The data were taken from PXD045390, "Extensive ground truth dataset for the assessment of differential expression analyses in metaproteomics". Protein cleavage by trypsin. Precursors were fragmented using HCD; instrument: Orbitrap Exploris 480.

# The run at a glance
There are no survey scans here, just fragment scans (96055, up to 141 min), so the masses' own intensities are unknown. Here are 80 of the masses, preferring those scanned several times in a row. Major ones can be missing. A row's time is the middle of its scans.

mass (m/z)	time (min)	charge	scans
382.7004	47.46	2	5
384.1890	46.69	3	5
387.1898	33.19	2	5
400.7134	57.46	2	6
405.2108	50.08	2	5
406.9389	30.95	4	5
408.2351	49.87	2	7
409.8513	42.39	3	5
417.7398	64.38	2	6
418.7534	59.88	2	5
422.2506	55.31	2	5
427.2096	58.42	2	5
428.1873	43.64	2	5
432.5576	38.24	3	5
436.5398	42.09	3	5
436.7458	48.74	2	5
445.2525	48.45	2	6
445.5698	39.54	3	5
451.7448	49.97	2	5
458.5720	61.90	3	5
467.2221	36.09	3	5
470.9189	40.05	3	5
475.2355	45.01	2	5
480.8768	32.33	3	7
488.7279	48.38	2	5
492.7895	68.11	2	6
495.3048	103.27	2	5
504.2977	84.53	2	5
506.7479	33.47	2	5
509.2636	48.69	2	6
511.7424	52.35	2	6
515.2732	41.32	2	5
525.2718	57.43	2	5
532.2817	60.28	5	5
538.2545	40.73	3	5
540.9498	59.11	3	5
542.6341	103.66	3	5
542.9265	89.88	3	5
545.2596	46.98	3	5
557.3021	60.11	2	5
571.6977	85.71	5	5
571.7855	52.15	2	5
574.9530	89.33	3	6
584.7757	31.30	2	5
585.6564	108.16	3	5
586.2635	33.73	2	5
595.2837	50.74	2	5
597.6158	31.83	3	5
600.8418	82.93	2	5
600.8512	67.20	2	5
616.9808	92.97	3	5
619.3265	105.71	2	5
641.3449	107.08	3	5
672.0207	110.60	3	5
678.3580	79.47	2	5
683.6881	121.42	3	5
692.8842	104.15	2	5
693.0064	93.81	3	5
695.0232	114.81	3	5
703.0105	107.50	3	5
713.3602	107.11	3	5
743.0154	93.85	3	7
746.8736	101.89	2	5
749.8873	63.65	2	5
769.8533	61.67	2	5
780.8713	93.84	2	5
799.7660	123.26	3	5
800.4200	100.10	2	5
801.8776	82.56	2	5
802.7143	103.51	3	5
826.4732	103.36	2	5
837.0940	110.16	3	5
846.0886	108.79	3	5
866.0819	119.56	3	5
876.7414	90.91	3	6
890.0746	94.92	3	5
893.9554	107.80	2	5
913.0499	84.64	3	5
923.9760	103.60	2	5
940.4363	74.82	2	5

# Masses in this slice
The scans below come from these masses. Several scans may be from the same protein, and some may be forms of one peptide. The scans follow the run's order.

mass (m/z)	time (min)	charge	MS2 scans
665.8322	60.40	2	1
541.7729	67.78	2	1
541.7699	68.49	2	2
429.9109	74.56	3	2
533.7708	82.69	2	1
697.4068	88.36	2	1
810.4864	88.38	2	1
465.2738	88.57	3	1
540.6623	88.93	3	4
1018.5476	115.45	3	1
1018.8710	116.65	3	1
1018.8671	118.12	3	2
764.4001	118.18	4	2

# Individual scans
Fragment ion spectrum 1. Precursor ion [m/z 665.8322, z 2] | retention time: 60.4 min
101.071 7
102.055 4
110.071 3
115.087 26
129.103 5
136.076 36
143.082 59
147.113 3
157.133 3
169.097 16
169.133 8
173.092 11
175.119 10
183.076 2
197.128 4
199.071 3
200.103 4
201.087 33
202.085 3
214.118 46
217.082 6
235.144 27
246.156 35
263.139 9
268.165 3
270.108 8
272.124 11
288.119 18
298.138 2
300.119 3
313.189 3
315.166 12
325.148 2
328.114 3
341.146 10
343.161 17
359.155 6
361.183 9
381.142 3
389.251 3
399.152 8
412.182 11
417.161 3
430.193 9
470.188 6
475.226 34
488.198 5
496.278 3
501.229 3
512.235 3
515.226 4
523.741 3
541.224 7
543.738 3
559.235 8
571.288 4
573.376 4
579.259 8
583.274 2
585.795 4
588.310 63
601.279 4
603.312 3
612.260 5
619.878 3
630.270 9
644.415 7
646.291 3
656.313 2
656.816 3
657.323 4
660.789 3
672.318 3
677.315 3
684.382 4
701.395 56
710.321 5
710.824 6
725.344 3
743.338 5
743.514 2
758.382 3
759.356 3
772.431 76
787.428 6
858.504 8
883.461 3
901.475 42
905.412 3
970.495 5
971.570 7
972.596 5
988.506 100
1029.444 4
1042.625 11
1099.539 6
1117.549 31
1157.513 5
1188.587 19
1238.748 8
Ranking:
- AAAESEALLNDAR 99%
Protein: Conserved hypothetical exported protein (RL3581, Q1MDA7, Rhizobium johnstonii)
Assignments: 102.055 immonium E, 115.087 a2, 143.082 b2, 173.092 int(AE-CO), 175.119 y1, 183.076 int(AE-H2O), 199.071 int(ES-H2O), 201.087 int(AE), 214.118 b3, 217.082 int(ES), 246.156 y2, 270.108 int(AES-H2O), 272.124 int(AAE), 288.119 int(AES), 315.166 a4, 325.148 b4-H2O, 343.161 b4, 359.155 int(AAES), 361.183 y3, 412.182 b5-H2O, 417.161 int(AESE), 430.193 b5, 475.226 y4, 541.224 b6-H2O, 559.235 b6, 571.288 y5-NH3, 585.795 y11-H2O++, 588.310 y5, 612.260 b7-H2O, 630.270 b7, 657.323 prec-NH3++, 701.395 y6, 725.344 b8-H2O, 772.431 y7, 883.461 y8-H2O, 901.475 y8, 988.506 y9, 1099.539 y10-H2O, 1117.549 y10, 1188.587 y11
Probable second peptide in the scan: VYAGSNHPHEAQQPVALDVAALNKK/4 at m/z 665.10, with 147.113 y1, 263.139 b2, 389.251 y3, 573.376 y5, 858.504 y8, 1042.625 y10, 1238.748 y12

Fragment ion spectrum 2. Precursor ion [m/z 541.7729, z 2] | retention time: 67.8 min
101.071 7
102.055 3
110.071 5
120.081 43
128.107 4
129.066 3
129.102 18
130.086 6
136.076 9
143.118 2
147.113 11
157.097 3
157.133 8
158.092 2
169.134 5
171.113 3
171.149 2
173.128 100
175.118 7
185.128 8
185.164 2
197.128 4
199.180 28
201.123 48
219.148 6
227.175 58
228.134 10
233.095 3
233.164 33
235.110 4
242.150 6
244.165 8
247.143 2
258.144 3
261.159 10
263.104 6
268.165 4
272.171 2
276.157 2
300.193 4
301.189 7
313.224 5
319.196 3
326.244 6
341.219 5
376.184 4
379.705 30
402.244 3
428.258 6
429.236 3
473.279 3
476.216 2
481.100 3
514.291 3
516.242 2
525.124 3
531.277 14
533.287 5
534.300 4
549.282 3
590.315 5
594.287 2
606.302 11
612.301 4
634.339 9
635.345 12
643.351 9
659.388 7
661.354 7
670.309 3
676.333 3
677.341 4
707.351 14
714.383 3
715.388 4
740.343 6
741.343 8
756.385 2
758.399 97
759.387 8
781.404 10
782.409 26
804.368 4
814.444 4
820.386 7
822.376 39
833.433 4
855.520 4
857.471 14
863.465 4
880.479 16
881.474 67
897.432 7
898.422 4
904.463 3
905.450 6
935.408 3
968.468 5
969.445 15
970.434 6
Ranking:
- IFDTGGM(ox)LGR 90%
Protein: Conserved hypothetical exported protein (RL3581, Q1MDA7, Rhizobium johnstonii)
Assignments: 120.081 immonium F, 158.092 y1-NH3, 175.118 y1, 233.164 a2, 261.159 b2, 376.184 b3, 428.258 y4-CH4SO, 476.216 y9-H2O++, 516.242 b5-H2O, 549.282 y5, 606.302 y6, 643.351 y7-CH4SO, 707.351 y7, 804.368 y8-H2O, 822.376 y8, 905.450 y9-CH4SO, 969.445 y9
Probable second peptide in the scan: TVVFTGSLEK/2 at m/z 540.80, with 147.113 y1, 201.123 b2, 276.157 y2, 300.193 b3, 634.339 y6, 781.404 y7, 880.479 y8

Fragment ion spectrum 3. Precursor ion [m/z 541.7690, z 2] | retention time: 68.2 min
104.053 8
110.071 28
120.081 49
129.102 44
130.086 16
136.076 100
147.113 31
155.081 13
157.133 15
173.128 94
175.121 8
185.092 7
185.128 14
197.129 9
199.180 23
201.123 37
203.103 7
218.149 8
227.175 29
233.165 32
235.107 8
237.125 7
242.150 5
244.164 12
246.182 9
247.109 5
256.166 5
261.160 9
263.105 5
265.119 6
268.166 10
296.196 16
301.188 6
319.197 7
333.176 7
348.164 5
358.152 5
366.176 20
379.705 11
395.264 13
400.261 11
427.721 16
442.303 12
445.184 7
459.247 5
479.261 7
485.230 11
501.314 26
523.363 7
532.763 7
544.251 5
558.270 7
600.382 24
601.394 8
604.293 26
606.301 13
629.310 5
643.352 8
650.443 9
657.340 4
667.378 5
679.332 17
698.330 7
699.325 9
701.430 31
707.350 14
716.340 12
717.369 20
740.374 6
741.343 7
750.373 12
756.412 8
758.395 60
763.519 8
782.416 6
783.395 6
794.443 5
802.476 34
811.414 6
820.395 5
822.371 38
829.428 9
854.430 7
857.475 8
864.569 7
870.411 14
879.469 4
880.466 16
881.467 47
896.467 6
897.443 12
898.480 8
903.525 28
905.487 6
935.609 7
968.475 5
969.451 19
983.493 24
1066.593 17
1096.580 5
Same precursor as scan 2 and at about the same time. Recurring here: that scan's b2, y1, y6, y7, y8 and y9.
Ranking:
- IFDTGGM(ox)LGR 90%
Protein: Conserved hypothetical exported protein (RL3581, Q1MDA7, Rhizobium johnstonii)
Assignments: 104.053 immonium M, 120.081 immonium F, 175.121 y1, 233.165 a2, 261.160 b2, 485.230 y9++, 532.763 prec-H2O++, 606.301 y6, 643.352 y7-CH4SO, 707.350 y7, 822.371 y8, 969.451 y9
Probable second peptide in the scan: LSYGHVTAPGIYTTTVTRPK/4 at m/z 541.30, with 147.113 y1, 201.123 b2, 244.164 y2, 501.314 y4, 558.270 b5, 600.382 y5, 657.340 b6, 701.430 y6, 802.476 y7, 903.525 y8, 983.493 b10, 1066.593 y9, 1096.580 b11

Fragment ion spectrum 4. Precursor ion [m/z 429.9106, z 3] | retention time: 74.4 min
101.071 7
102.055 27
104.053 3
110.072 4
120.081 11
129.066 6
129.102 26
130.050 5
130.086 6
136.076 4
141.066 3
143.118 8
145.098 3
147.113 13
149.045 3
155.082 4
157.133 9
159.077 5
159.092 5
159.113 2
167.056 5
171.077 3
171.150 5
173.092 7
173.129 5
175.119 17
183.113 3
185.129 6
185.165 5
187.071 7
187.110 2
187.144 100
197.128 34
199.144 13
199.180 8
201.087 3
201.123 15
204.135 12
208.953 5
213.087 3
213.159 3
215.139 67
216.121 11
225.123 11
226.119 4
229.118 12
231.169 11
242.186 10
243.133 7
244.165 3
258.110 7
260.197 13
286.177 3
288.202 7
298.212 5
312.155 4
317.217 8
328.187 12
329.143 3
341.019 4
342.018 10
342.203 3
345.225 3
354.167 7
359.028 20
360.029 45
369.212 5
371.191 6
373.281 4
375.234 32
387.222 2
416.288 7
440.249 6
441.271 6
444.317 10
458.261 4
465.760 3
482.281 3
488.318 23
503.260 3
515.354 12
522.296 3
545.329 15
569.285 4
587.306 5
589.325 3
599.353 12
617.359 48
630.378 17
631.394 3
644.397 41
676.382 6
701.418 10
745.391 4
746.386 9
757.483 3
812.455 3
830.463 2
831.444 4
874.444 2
Ranking:
- TLATAEADAAIIK 99%
Protein: Conserved hypothetical exported protein (RL3581, Q1MDA7, Rhizobium johnstonii)
Assignments: 102.055 immonium E, 129.102 y1-H2O, 130.086 y1-NH3, 147.113 y1, 187.144 y3++, 197.128 b2-H2O, 215.139 b2, 242.186 y2-H2O, 258.110 int(ADA), 260.197 y2, 286.177 b3, 298.212 int(AII), 329.143 int(ADAA), 342.203 y7-H2O++, 369.212 b4-H2O, 371.191 int(DAAI), 373.281 y3, 387.222 b4, 440.249 b5-H2O, 444.317 y4, 458.261 b5, 515.354 y5, 587.306 b6, 630.378 y6, 701.418 y7, 812.455 y8-H2O, 830.463 y8

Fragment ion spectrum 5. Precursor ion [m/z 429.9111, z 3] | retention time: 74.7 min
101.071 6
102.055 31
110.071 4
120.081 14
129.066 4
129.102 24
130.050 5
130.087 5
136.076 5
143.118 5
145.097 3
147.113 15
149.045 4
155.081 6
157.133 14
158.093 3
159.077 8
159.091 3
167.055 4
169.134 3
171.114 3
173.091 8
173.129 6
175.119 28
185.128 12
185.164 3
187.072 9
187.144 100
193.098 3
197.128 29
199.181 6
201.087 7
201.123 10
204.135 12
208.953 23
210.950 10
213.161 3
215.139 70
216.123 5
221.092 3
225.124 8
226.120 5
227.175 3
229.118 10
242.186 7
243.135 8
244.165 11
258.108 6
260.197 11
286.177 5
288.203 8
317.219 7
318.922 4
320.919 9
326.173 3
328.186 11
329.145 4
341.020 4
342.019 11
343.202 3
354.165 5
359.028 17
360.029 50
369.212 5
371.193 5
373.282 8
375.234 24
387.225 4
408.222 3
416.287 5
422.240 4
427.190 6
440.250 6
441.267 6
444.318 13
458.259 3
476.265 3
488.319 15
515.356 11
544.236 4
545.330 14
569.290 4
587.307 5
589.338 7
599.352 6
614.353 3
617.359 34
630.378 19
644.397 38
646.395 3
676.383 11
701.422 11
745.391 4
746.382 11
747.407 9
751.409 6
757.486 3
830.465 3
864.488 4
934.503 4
Same precursor as scan 4 and at about the same time. The peaks in common include scan 4's y2, y3, y3++, y4, y5, y6, y7 and y8.
Ranking:
- TLATAEADAAIIK 99%
Protein: Conserved hypothetical exported protein (RL3581, Q1MDA7, Rhizobium johnstonii)
Assignments: 102.055 immonium E, 129.102 y1-H2O, 130.087 y1-NH3, 147.113 y1, 187.144 y3++, 197.128 b2-H2O, 215.139 b2, 242.186 y2-H2O, 258.108 int(ADA), 260.197 y2, 286.177 b3, 329.145 int(ADAA), 369.212 b4-H2O, 371.193 int(DAAI), 373.282 y3, 387.225 b4, 440.250 b5-H2O, 444.318 y4, 458.259 b5, 515.356 y5, 569.290 b6-H2O, 587.307 b6, 630.378 y6, 701.422 y7, 830.465 y8

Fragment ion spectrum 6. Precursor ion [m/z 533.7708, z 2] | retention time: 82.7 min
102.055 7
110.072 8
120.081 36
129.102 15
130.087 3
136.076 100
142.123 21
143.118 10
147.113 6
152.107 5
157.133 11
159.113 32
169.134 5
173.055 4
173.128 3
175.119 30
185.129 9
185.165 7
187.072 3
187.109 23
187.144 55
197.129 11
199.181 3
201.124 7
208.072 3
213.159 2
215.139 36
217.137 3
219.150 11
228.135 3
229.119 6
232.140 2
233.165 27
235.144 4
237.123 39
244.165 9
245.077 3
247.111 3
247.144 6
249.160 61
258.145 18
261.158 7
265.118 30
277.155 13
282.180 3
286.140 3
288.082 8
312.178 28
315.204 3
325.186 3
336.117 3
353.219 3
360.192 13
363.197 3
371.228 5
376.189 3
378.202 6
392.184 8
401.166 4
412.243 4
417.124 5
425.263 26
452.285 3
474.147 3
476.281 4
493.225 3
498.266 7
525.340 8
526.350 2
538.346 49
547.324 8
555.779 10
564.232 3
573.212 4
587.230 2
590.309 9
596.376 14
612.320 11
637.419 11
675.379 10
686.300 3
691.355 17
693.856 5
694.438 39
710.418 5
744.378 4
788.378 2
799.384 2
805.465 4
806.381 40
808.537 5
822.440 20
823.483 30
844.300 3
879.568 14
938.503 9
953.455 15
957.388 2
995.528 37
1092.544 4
Compared with scan 3, this peptide measures about 16.00 Da lighter. Recurring here: that scan's b2 and y1. Shifted by that mass: scan 3's y6 to 590.309, y7 to 691.355, y8 to 806.381, y9 to 953.455.
Ranking:
- IFDTGGMLGR 99%
Protein: Conserved hypothetical exported protein (RL3581, Q1MDA7, Rhizobium johnstonii)
Assignments: 120.081 immonium F, 175.119 y1, 232.140 y2, 233.165 a2, 261.158 b2, 376.189 b3, 590.309 y6, 691.355 y7, 788.378 y8-H2O, 806.381 y8, 953.455 y9
Probable second peptide in the scan: SVALVAPLAPK/2 at m/z 533.34, with 147.113 y1, 187.109 b2, 244.165 y2, 258.145 b3, 315.204 y3, 371.228 b4, 525.340 y5, 596.376 y6, 879.568 y9

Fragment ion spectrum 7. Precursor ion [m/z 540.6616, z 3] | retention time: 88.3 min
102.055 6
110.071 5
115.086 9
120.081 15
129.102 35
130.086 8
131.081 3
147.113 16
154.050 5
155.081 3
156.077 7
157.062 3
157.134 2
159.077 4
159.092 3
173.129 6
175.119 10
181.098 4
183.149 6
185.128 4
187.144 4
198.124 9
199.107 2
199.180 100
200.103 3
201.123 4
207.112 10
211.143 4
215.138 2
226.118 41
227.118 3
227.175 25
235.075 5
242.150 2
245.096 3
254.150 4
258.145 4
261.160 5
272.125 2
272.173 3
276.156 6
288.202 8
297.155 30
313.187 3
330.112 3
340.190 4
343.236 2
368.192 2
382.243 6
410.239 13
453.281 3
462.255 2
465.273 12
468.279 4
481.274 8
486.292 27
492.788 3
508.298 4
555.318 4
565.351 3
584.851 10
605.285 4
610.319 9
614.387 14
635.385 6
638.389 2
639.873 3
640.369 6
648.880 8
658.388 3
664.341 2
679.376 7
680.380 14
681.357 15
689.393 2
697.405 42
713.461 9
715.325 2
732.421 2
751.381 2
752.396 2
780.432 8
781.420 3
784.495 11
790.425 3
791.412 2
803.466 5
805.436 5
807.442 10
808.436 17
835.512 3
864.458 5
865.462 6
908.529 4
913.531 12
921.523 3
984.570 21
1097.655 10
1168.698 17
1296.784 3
Ranking:
- IIPQALAEAVKPIEK 99%
Protein: Conserved hypothetical exported protein (RL3581, Q1MDA7, Rhizobium johnstonii)
Assignments: 102.055 immonium E, 129.102 y1-H2O, 130.086 y1-NH3, 147.113 y1, 157.134 int(AL-CO), 183.149 int(IP-CO), 185.128 int(AL), 198.124 int(PQ-CO), 199.180 a2, 200.103 int(QA), 211.143 int(IP), 226.118 int(PQ), 227.175 b2, 258.145 y2-H2O, 272.125 int(AEA), 276.156 y2, 297.155 int(PQA), 313.187 int(QAL), 410.239 int(IPQA), 465.273 y13+++, 468.279 y4-H2O, 481.274 int(PQALA), 486.292 y4, 492.788 y9++, 584.851 y11++, 610.319 int(PQALAE), 614.387 y5, 639.873 y12-H2O++, 640.369 y12-NH3++, 648.880 y12++, 697.405 y13++, 713.461 y6, 784.495 y7, 913.531 y8, 984.570 y9, 1097.655 y10, 1168.698 y11

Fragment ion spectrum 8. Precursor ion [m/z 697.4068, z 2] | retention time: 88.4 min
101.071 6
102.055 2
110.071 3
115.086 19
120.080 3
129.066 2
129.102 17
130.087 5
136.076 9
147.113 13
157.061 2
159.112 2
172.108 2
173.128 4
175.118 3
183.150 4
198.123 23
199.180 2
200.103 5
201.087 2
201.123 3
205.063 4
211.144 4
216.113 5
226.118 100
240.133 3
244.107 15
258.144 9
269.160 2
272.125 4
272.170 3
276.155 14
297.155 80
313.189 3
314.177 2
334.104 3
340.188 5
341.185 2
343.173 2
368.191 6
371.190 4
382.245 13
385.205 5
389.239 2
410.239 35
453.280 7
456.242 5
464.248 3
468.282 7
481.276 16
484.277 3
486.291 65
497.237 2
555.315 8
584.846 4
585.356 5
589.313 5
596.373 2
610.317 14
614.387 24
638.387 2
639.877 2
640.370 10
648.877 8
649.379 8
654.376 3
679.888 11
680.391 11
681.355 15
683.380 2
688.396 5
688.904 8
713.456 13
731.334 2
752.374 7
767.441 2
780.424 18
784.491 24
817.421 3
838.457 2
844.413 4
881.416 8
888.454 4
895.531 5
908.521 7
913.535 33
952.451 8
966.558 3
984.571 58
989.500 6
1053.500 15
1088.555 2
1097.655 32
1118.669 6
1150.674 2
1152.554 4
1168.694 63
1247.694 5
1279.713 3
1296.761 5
Compared with scan 7, the neutral mass is about 226.16 Da lighter. Recurring here: scan 7's y6, y7, y8, y9, y10, y11, y11++ and y12++.
Ranking:
- PQALAEAVKPIEK 99%
Protein: Conserved hypothetical exported protein (RL3581, Q1MDA7, Rhizobium johnstonii)
Assignments: 101.071 immonium Q, 102.055 immonium E, 129.102 y1-H2O, 130.087 y1-NH3, 147.113 y1, 172.108 int(QA-CO), 183.150 int(PI-CO), 198.123 a2, 200.103 int(QA), 201.087 int(AE), 211.144 int(PI), 226.118 b2, 258.144 y2-H2O, 269.160 a3, 272.125 int(AEA), 276.155 y2, 297.155 b3, 313.189 int(QAL), 340.188 int(PIE), 371.190 int(AEAV), 382.245 a4, 385.205 int(ALAE), 389.239 y3, 410.239 b4, 453.280 a5, 464.248 b5-NH3, 468.282 y4-H2O, 481.276 b5, 484.277 y9-NH3++, 486.291 y4, 584.846 y11++, 596.373 y5-H2O, 610.317 b6, 614.387 y5, 639.877 y12-H2O++, 640.370 y12-NH3++, 648.877 y12++, 649.379 y12++ isotope, 681.355 b7, 688.396 prec-H2O++, 688.904 prec-H2O++ isotope, 713.456 y6, 780.424 b8, 784.491 y7, 895.531 y8-H2O, 908.521 b9, 913.535 y8, 966.558 y9-H2O, 984.571 y9, 1097.655 y10, 1150.674 y11-H2O, 1168.694 y11, 1247.694 b12, 1279.713 y12-NH3, 1296.761 y12

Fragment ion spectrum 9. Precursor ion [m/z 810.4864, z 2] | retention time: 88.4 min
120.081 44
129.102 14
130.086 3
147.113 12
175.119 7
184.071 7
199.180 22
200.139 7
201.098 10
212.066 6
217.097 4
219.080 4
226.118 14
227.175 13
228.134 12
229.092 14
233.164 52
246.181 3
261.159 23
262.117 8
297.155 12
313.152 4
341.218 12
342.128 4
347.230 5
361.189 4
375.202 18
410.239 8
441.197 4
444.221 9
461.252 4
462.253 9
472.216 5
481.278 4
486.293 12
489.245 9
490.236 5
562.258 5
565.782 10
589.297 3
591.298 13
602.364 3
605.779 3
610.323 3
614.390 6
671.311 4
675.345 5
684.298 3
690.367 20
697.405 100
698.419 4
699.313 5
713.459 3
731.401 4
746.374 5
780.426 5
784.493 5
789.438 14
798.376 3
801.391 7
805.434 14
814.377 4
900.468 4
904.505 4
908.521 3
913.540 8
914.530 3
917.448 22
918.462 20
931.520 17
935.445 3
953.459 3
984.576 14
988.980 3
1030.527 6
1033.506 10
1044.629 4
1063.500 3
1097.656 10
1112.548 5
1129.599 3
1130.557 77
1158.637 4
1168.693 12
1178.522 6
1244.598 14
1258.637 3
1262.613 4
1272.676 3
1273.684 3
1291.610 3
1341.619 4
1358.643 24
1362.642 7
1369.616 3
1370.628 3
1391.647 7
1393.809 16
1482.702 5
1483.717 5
The same neutral mass as scan 7, at another charge and at about the same time. The peaks in common include that scan's y5, y6, y7, y8, y9, y10, y11 and y13++.
Ranking:
- IIPQALAEAVKPIEK 99%
Protein: Conserved hypothetical exported protein (RL3581, Q1MDA7, Rhizobium johnstonii)
Assignments: 129.102 y1-H2O, 130.086 y1-NH3, 147.113 y1, 199.180 a2, 227.175 b2, 297.155 int(PQA), 410.239 int(IPQA), 481.278 int(PQALA), 486.293 y4, 610.323 int(PQALAE), 614.390 y5, 697.405 y13++, 713.459 y6, 784.493 y7, 913.540 y8, 984.576 y9, 1097.656 y10, 1168.693 y11, 1393.809 y13
Probable second peptide in the scan: FINNPDEVVEDTVK/2 at m/z 809.90, with 246.181 y2, 261.159 b2, 347.230 y3, 375.202 b3, 462.253 y4, 489.245 b4, 591.298 y5, 690.367 y6, 789.438 y7, 1033.506 y9, 1130.557 y10, 1244.598 y11, 1358.643 y12

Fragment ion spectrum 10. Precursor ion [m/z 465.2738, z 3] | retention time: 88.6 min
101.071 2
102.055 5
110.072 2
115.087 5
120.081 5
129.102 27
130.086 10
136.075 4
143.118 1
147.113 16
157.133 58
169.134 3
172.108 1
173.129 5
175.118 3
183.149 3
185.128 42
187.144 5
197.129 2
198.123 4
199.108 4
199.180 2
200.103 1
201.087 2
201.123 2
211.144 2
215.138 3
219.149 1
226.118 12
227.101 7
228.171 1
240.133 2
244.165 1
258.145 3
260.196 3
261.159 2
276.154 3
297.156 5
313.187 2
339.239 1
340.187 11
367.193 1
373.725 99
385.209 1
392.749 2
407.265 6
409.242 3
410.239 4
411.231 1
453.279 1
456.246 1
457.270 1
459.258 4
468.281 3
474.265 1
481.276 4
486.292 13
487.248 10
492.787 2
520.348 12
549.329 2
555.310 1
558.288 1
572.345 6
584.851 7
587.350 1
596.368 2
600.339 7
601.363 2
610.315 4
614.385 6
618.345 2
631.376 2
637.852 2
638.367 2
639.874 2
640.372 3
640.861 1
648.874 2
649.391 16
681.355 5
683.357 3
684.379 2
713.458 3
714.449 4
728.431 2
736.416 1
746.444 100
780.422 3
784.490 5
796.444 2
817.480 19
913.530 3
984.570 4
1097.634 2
The same neutral mass as scan 8, in a different charge state and at about the same time. The peaks in common include that scan's y4, y5, y6, y7, y8, y9, y11++ and y12++.
Ranking:
- PQALAEAVKPIEK 99%
Protein: Conserved hypothetical exported protein (RL3581, Q1MDA7, Rhizobium johnstonii)
Assignments: 101.071 immonium Q, 102.055 immonium E, 129.102 y1-H2O, 130.086 y1-NH3, 147.113 y1, 198.123 a2, 226.118 b2, 258.145 y2-H2O, 276.154 y2, 297.156 b3, 392.749 y7++, 410.239 b4, 453.279 a5, 457.270 y8++, 468.281 y4-H2O, 481.276 b5, 486.292 y4, 492.787 y9++, 549.329 y10++, 584.851 y11++, 596.368 y5-H2O, 610.315 b6, 614.385 y5, 639.874 y12-H2O++, 640.372 y12-NH3++, 648.874 y12++, 681.355 b7, 713.458 y6, 780.422 b8, 784.490 y7, 913.530 y8, 984.570 y9

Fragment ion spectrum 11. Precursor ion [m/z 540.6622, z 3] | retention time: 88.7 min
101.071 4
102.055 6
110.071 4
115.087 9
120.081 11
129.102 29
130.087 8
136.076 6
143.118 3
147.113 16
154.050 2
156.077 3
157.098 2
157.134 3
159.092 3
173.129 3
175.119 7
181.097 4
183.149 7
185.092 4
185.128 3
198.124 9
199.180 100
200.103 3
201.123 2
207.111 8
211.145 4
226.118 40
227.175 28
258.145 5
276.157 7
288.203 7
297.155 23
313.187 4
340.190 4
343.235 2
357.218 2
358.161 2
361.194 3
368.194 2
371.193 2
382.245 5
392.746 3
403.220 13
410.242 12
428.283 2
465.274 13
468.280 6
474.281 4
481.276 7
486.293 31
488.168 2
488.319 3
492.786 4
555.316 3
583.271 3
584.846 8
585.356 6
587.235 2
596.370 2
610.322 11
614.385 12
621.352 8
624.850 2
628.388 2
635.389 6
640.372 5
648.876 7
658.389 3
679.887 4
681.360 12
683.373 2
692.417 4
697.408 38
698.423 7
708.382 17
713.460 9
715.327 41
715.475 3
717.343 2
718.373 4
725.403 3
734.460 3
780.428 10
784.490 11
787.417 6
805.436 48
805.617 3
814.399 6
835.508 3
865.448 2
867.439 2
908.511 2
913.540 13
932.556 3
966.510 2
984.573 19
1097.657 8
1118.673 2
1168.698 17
Same precursor as scan 7 and at about the same time. Recurring here: scan 7's y9, y9++, y10, y11, y11++, y12++, y13++ and y13+++.
Ranking:
- IIPQALAEAVKPIEK 99%
Protein: Conserved hypothetical exported protein (RL3581, Q1MDA7, Rhizobium johnstonii)
Assignments: 101.071 immonium Q, 102.055 immonium E, 129.102 y1-H2O, 130.087 y1-NH3, 147.113 y1, 157.134 int(AL-CO), 183.149 int(IP-CO), 185.128 int(AL), 198.124 int(PQ-CO), 199.180 a2, 200.103 int(QA), 211.145 int(IP), 226.118 int(PQ), 227.175 b2, 258.145 y2-H2O, 276.157 y2, 297.155 int(PQA), 313.187 int(QAL), 340.190 int(PIE), 371.193 int(AEAV), 392.746 y7++, 410.242 int(IPQA), 465.274 y13+++, 468.280 y4-H2O, 481.276 int(PQALA), 486.293 y4, 492.786 y9++, 584.846 y11++, 596.370 y5-H2O, 610.322 int(PQALAE), 614.385 y5, 640.372 y12-NH3++, 648.876 y12++, 697.408 y13++, 713.460 y6, 784.490 y7, 913.540 y8, 984.573 y9, 1097.657 y10, 1168.698 y11
Probable second peptide in the scan: KVEENDVPSFLWR/3 at m/z 540.28, with 175.119 y1, 474.281 y3, 621.352 y4, 708.382 y5, 715.327 b6, 805.436 y6, 814.399 b7

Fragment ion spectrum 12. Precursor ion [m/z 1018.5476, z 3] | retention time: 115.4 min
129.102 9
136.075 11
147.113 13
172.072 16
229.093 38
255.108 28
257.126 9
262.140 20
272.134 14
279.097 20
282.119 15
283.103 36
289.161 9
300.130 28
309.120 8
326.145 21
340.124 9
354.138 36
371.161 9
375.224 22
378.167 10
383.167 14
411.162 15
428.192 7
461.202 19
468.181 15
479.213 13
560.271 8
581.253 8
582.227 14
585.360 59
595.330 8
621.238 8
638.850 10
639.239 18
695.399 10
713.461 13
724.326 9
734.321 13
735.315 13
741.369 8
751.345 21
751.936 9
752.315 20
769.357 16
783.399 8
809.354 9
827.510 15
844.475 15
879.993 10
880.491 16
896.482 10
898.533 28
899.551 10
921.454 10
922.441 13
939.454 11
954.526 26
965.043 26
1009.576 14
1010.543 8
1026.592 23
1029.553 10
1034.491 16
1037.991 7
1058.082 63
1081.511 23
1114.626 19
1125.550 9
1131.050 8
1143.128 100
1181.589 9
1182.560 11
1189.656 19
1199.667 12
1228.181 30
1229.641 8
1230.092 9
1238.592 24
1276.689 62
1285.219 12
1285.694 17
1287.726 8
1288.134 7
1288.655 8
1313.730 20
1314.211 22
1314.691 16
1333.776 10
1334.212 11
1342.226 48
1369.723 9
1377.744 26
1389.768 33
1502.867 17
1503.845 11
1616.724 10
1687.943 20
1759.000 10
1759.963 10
Ranking:
- GNGAAGGNGIGLGEGLAGQLLSYQANKPILDK 90%
Protein: Conserved hypothetical exported protein (RL3581, Q1MDA7, Rhizobium johnstonii)
Assignments: 129.102 y1-H2O, 136.075 immonium Y, 147.113 y1, 172.072 b2, 229.093 b3, 257.126 int(AGQ), 262.140 y2, 272.134 a4, 282.119 b4-H2O, 283.103 b4-NH3, 300.130 b4, 354.138 b5-NH3, 371.161 b5, 375.224 y3, 411.162 b6-NH3, 428.192 b6, 468.181 b7-NH3, 581.253 b8-H2O, 582.227 b8-NH3, 585.360 y5, 595.330 y10++, 638.850 y11++, 639.239 b9-NH3, 695.399 y12++, 713.461 y6, 741.369 a10, 751.345 b10-H2O, 751.936 y13++, 769.357 b10, 809.354 b11-NH3, 827.510 y7, 844.475 y15++, 879.993 y16++, 880.491 y16++ isotope, 898.533 y8, 921.454 b12-H2O, 922.441 b12-NH3, 939.454 b12, 965.043 y18++, 1009.576 y9-NH3, 1026.592 y9, 1029.553 y19++, 1058.082 y20++, 1114.626 y21++, 1125.550 b14, 1143.128 y22++, 1182.560 b15, 1189.656 y10, 1199.667 y23++, 1228.181 y24++, 1276.689 y11, 1285.219 y25++, 1313.730 y26++, 1342.226 y27++, 1377.744 y28++, 1389.768 y12, 1502.867 y13, 1687.943 y15, 1759.000 y16
Probable second peptide in the scan: YDVTVNTVSPTFIHTDGTAPFLSDADNR/3 at m/z 1018.48, with 279.097 b2, 289.161 y2, 378.167 b3, 479.213 b4, 1034.491 y9, 1616.724 y15

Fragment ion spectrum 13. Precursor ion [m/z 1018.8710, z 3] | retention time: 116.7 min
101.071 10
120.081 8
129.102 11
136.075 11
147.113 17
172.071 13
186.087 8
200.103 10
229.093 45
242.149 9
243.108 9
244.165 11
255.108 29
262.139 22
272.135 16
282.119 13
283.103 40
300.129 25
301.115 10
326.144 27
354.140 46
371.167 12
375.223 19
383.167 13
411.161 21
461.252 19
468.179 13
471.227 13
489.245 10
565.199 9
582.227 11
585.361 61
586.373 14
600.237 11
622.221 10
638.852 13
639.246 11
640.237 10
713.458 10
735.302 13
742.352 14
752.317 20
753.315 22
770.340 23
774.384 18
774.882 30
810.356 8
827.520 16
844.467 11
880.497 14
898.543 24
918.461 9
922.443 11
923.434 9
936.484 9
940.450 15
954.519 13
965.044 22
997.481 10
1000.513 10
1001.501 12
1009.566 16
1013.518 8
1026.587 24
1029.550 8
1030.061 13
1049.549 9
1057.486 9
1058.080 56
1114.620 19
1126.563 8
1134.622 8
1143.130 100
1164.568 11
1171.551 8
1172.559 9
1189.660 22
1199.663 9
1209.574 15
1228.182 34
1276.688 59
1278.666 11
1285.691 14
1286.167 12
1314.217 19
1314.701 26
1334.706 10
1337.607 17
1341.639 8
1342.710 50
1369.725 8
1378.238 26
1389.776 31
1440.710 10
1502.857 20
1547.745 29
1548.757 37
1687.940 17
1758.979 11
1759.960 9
Relative to scan 12, the neutral mass is about 0.97 Da heavier. Shared peaks include that scan's y15++, y16, y18++, y20++, y21++, y22++, y23++ and y24++. Moved by the same mass, divided by the ion's charge: that scan's b10 to 770.340, y25++ to 1285.691, y26++ to 1314.217, y27++ to 1342.710, y28++ to 1378.238.
Ranking:
- GNGAAGGN(deam)GIGLGEGLAGQLLSYQANKPILDK 98%
Protein: Conserved hypothetical exported protein (RL3581, Q1MDA7, Rhizobium johnstonii)
Assignments: 101.071 immonium Q, 129.102 y1-H2O, 136.075 immonium Y, 147.113 y1, 172.071 b2, 186.087 int(GQ), 200.103 int(QA), 229.093 b3, 242.149 int(QL), 243.108 int(NGA), 262.139 y2, 272.135 a4, 282.119 b4-H2O, 283.103 b4-NH3, 300.129 b4, 301.115 int(AGGN(deam)), 354.140 b5-NH3, 371.167 b5, 375.223 y3, 411.161 b6-NH3, 468.179 b7-NH3, 582.227 b8-H2O, 585.361 y5, 600.237 b8, 638.852 y11++, 639.246 b9-H2O, 640.237 b9-NH3, 713.458 y6, 742.352 a10, 753.315 b10-NH3, 770.340 b10, 844.467 y15++, 898.543 y8, 922.443 b12-H2O, 923.434 b12-NH3, 940.450 b12, 965.044 y18++, 997.481 b13, 1009.566 y9-NH3, 1026.587 y9, 1049.549 y20-NH3++, 1058.080 y20++, 1114.620 y21++, 1134.622 y22-NH3++, 1143.130 y22++, 1189.660 y10, 1199.663 y23++, 1228.182 y24++, 1276.688 y11, 1285.691 y25++, 1314.217 y26++, 1342.710 y27++, 1369.725 y28-NH3++, 1378.238 y28++, 1389.776 y12, 1502.857 y13, 1687.940 y15, 1758.979 y16

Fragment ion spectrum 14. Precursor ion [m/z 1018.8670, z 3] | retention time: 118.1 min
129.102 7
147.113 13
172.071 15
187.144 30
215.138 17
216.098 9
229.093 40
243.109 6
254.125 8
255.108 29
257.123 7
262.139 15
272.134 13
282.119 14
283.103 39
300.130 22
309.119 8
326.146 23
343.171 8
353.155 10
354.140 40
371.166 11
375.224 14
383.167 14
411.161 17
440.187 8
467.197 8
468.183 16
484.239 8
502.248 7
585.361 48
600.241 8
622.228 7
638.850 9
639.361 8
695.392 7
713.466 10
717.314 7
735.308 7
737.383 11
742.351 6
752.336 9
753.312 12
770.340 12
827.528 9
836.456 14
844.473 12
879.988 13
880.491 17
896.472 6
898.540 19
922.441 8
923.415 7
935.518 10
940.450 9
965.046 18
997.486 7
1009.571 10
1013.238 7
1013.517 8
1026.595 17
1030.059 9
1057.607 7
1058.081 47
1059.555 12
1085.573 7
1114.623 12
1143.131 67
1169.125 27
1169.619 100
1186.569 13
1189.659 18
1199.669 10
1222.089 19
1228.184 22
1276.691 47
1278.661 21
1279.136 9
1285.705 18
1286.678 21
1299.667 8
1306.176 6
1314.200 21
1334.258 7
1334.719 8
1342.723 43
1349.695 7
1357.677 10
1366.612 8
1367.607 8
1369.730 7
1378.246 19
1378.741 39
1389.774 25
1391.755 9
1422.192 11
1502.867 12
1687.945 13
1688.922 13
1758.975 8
The same precursor as scan 13. Shared peaks include that scan's y21++, y22++, y23++, y24++, y25++, y26++, y27++ and y28++.
Ranking:
- GNGAAGGN(deam)GIGLGEGLAGQLLSYQANKPILDK 98%
Protein: Conserved hypothetical exported protein (RL3581, Q1MDA7, Rhizobium johnstonii)
Assignments: 129.102 y1-H2O, 147.113 y1, 172.071 b2, 229.093 b3, 243.109 int(NGA), 257.123 int(AGQ), 262.139 y2, 272.134 a4, 282.119 b4-H2O, 283.103 b4-NH3, 300.130 b4, 343.171 a5, 353.155 b5-H2O, 354.140 b5-NH3, 371.166 b5, 375.224 y3, 411.161 b6-NH3, 467.197 b7-H2O, 468.183 b7-NH3, 585.361 y5, 600.241 b8, 638.850 y11++, 695.392 y12++, 713.466 y6, 742.351 a10, 752.336 b10-H2O, 753.312 b10-NH3, 770.340 b10, 844.473 y15++, 879.988 y16++, 880.491 y16++ isotope, 898.540 y8, 922.441 b12-H2O, 923.415 b12-NH3, 940.450 b12, 965.046 y18++, 997.486 b13, 1009.571 y9-NH3, 1026.595 y9, 1058.081 y20++, 1114.623 y21++, 1143.131 y22++, 1189.659 y10, 1199.669 y23++, 1228.184 y24++, 1276.691 y11, 1285.705 y25++, 1314.200 y26++, 1342.723 y27++, 1369.730 y28-NH3++, 1378.246 y28++, 1378.741 y28++ isotope, 1389.774 y12, 1502.867 y13, 1687.945 y15, 1758.975 y16

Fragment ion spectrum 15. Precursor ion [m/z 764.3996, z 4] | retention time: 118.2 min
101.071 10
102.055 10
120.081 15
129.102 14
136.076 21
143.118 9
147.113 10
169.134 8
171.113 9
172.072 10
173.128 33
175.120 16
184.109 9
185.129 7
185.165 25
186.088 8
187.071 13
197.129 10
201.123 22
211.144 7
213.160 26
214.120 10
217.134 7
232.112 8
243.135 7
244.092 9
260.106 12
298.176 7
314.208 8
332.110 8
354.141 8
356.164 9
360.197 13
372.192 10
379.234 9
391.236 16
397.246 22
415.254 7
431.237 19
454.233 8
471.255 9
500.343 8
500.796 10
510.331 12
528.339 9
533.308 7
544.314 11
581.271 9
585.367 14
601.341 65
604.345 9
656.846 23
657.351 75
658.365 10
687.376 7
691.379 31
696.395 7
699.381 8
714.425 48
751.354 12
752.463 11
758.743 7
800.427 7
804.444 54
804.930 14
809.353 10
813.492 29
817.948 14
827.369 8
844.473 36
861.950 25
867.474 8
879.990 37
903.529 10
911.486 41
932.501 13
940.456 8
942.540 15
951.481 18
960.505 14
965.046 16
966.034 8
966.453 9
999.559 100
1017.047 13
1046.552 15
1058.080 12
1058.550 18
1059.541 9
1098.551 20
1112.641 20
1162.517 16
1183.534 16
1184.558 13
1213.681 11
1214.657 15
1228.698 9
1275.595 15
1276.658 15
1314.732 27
The same neutral mass as scan 14, at another charge and at about the same time. Recurring here: scan 14's b2, b12, y1, y5, y15++, y16++, y18++ and y20++.
Ranking:
- GNGAAGGN(deam)GIGLGEGLAGQLLSYQANKPILDK 50%
- GN(deam)GAAGGNGIGLGEGLAGQLLSYQANKPILDK 25%
Protein: Conserved hypothetical exported protein (RL3581, Q1MDA7, Rhizobium johnstonii), if the peptide is right
Assignments for the leading candidate: 101.071 immonium Q, 102.055 immonium E, 129.102 y1-H2O, 136.076 immonium Y, 147.113 y1, 172.072 b2, 354.141 b5-NH3, 544.314 y14+++, 585.367 y5, 809.353 b11-H2O, 827.369 b11, 844.473 y15++, 879.990 y16++, 940.456 b12, 965.046 y18++, 1058.080 y20++, 1183.534 b15

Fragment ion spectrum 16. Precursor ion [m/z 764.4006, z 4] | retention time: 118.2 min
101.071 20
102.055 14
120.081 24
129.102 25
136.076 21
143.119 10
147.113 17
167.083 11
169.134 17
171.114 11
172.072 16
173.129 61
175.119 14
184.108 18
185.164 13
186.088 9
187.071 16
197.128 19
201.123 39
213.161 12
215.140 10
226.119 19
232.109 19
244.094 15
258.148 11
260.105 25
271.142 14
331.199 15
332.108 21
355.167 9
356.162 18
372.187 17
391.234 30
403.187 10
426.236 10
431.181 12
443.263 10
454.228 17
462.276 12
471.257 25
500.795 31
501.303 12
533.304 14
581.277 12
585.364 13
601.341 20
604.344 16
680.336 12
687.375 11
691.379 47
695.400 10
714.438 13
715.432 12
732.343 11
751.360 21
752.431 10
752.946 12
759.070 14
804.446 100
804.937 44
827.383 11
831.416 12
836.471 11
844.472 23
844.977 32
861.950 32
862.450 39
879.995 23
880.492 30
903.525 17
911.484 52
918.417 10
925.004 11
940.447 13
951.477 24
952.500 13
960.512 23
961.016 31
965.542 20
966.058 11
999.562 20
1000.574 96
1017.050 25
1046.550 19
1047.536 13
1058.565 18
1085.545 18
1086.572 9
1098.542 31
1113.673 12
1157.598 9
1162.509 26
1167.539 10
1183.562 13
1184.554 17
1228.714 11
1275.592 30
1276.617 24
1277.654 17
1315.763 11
Ranking:
- GNGAAGGNGIGLGEGLAGQLLSYQAN(deam)KPILDK 40%
- GNGAAGGN(deam)GIGLGEGLAGQLLSYQANKPILDK 15%
Protein: Conserved hypothetical exported protein (RL3581, Q1MDA7, Rhizobium johnstonii), if the peptide is right
Assignments for the leading candidate: 101.071 immonium Q, 102.055 immonium E, 129.102 y1-H2O, 136.076 immonium Y, 147.113 y1, 172.072 b2, 585.364 y5, 687.375 y12-NH3++, 751.360 b10-H2O, 752.431 y13++, 836.471 y15-NH3++, 844.977 y15++, 880.492 y16++, 965.542 y18++, 1058.565 y20++, 1277.654 y11

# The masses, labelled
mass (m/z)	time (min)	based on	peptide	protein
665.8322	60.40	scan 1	AAAESEALLNDAR	Conserved hypothetical exported protein (Q1MDA7)
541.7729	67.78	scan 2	IFDTGGM(ox)LGR	Conserved hypothetical exported protein (Q1MDA7)
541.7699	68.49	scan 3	IFDTGGM(ox)LGR	Conserved hypothetical exported protein (Q1MDA7)
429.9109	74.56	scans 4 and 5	TLATAEADAAIIK	Conserved hypothetical exported protein (Q1MDA7)
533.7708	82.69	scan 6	IFDTGGMLGR	Conserved hypothetical exported protein (Q1MDA7)
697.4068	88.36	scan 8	PQALAEAVKPIEK	Conserved hypothetical exported protein (Q1MDA7)
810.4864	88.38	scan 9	IIPQALAEAVKPIEK	Conserved hypothetical exported protein (Q1MDA7)
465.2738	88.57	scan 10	PQALAEAVKPIEK	Conserved hypothetical exported protein (Q1MDA7)
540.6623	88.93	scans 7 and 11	IIPQALAEAVKPIEK	Conserved hypothetical exported protein (Q1MDA7)
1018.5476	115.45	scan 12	GNGAAGGNGIGLGEGLAGQLLSYQANKPILDK	Conserved hypothetical exported protein (Q1MDA7)
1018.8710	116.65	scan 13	GNGAAGGN(deam)GIGLGEGLAGQLLSYQANKPILDK	Conserved hypothetical exported protein (Q1MDA7)
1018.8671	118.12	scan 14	GNGAAGGN(deam)GIGLGEGLAGQLLSYQANKPILDK	Conserved hypothetical exported protein (Q1MDA7)
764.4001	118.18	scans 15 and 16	GNGAAGGN(deam)GIGLGEGLAGQLLSYQANKPILDK (uncertain)	Conserved hypothetical exported protein (Q1MDA7), if the peptide is right

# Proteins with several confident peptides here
- Scans 1, 2, 3, 4, 5, 6, 7, 8, 9, 10, 11, 12, 13 and 14: 6 peptides of Conserved hypothetical exported protein (RL3581, Q1MDA7, Rhizobium johnstonii). These scans cover residues 410-422, 432-444, 463-477 and 483-524 of its 567 residues. Scans 15 and 16 may belong here too.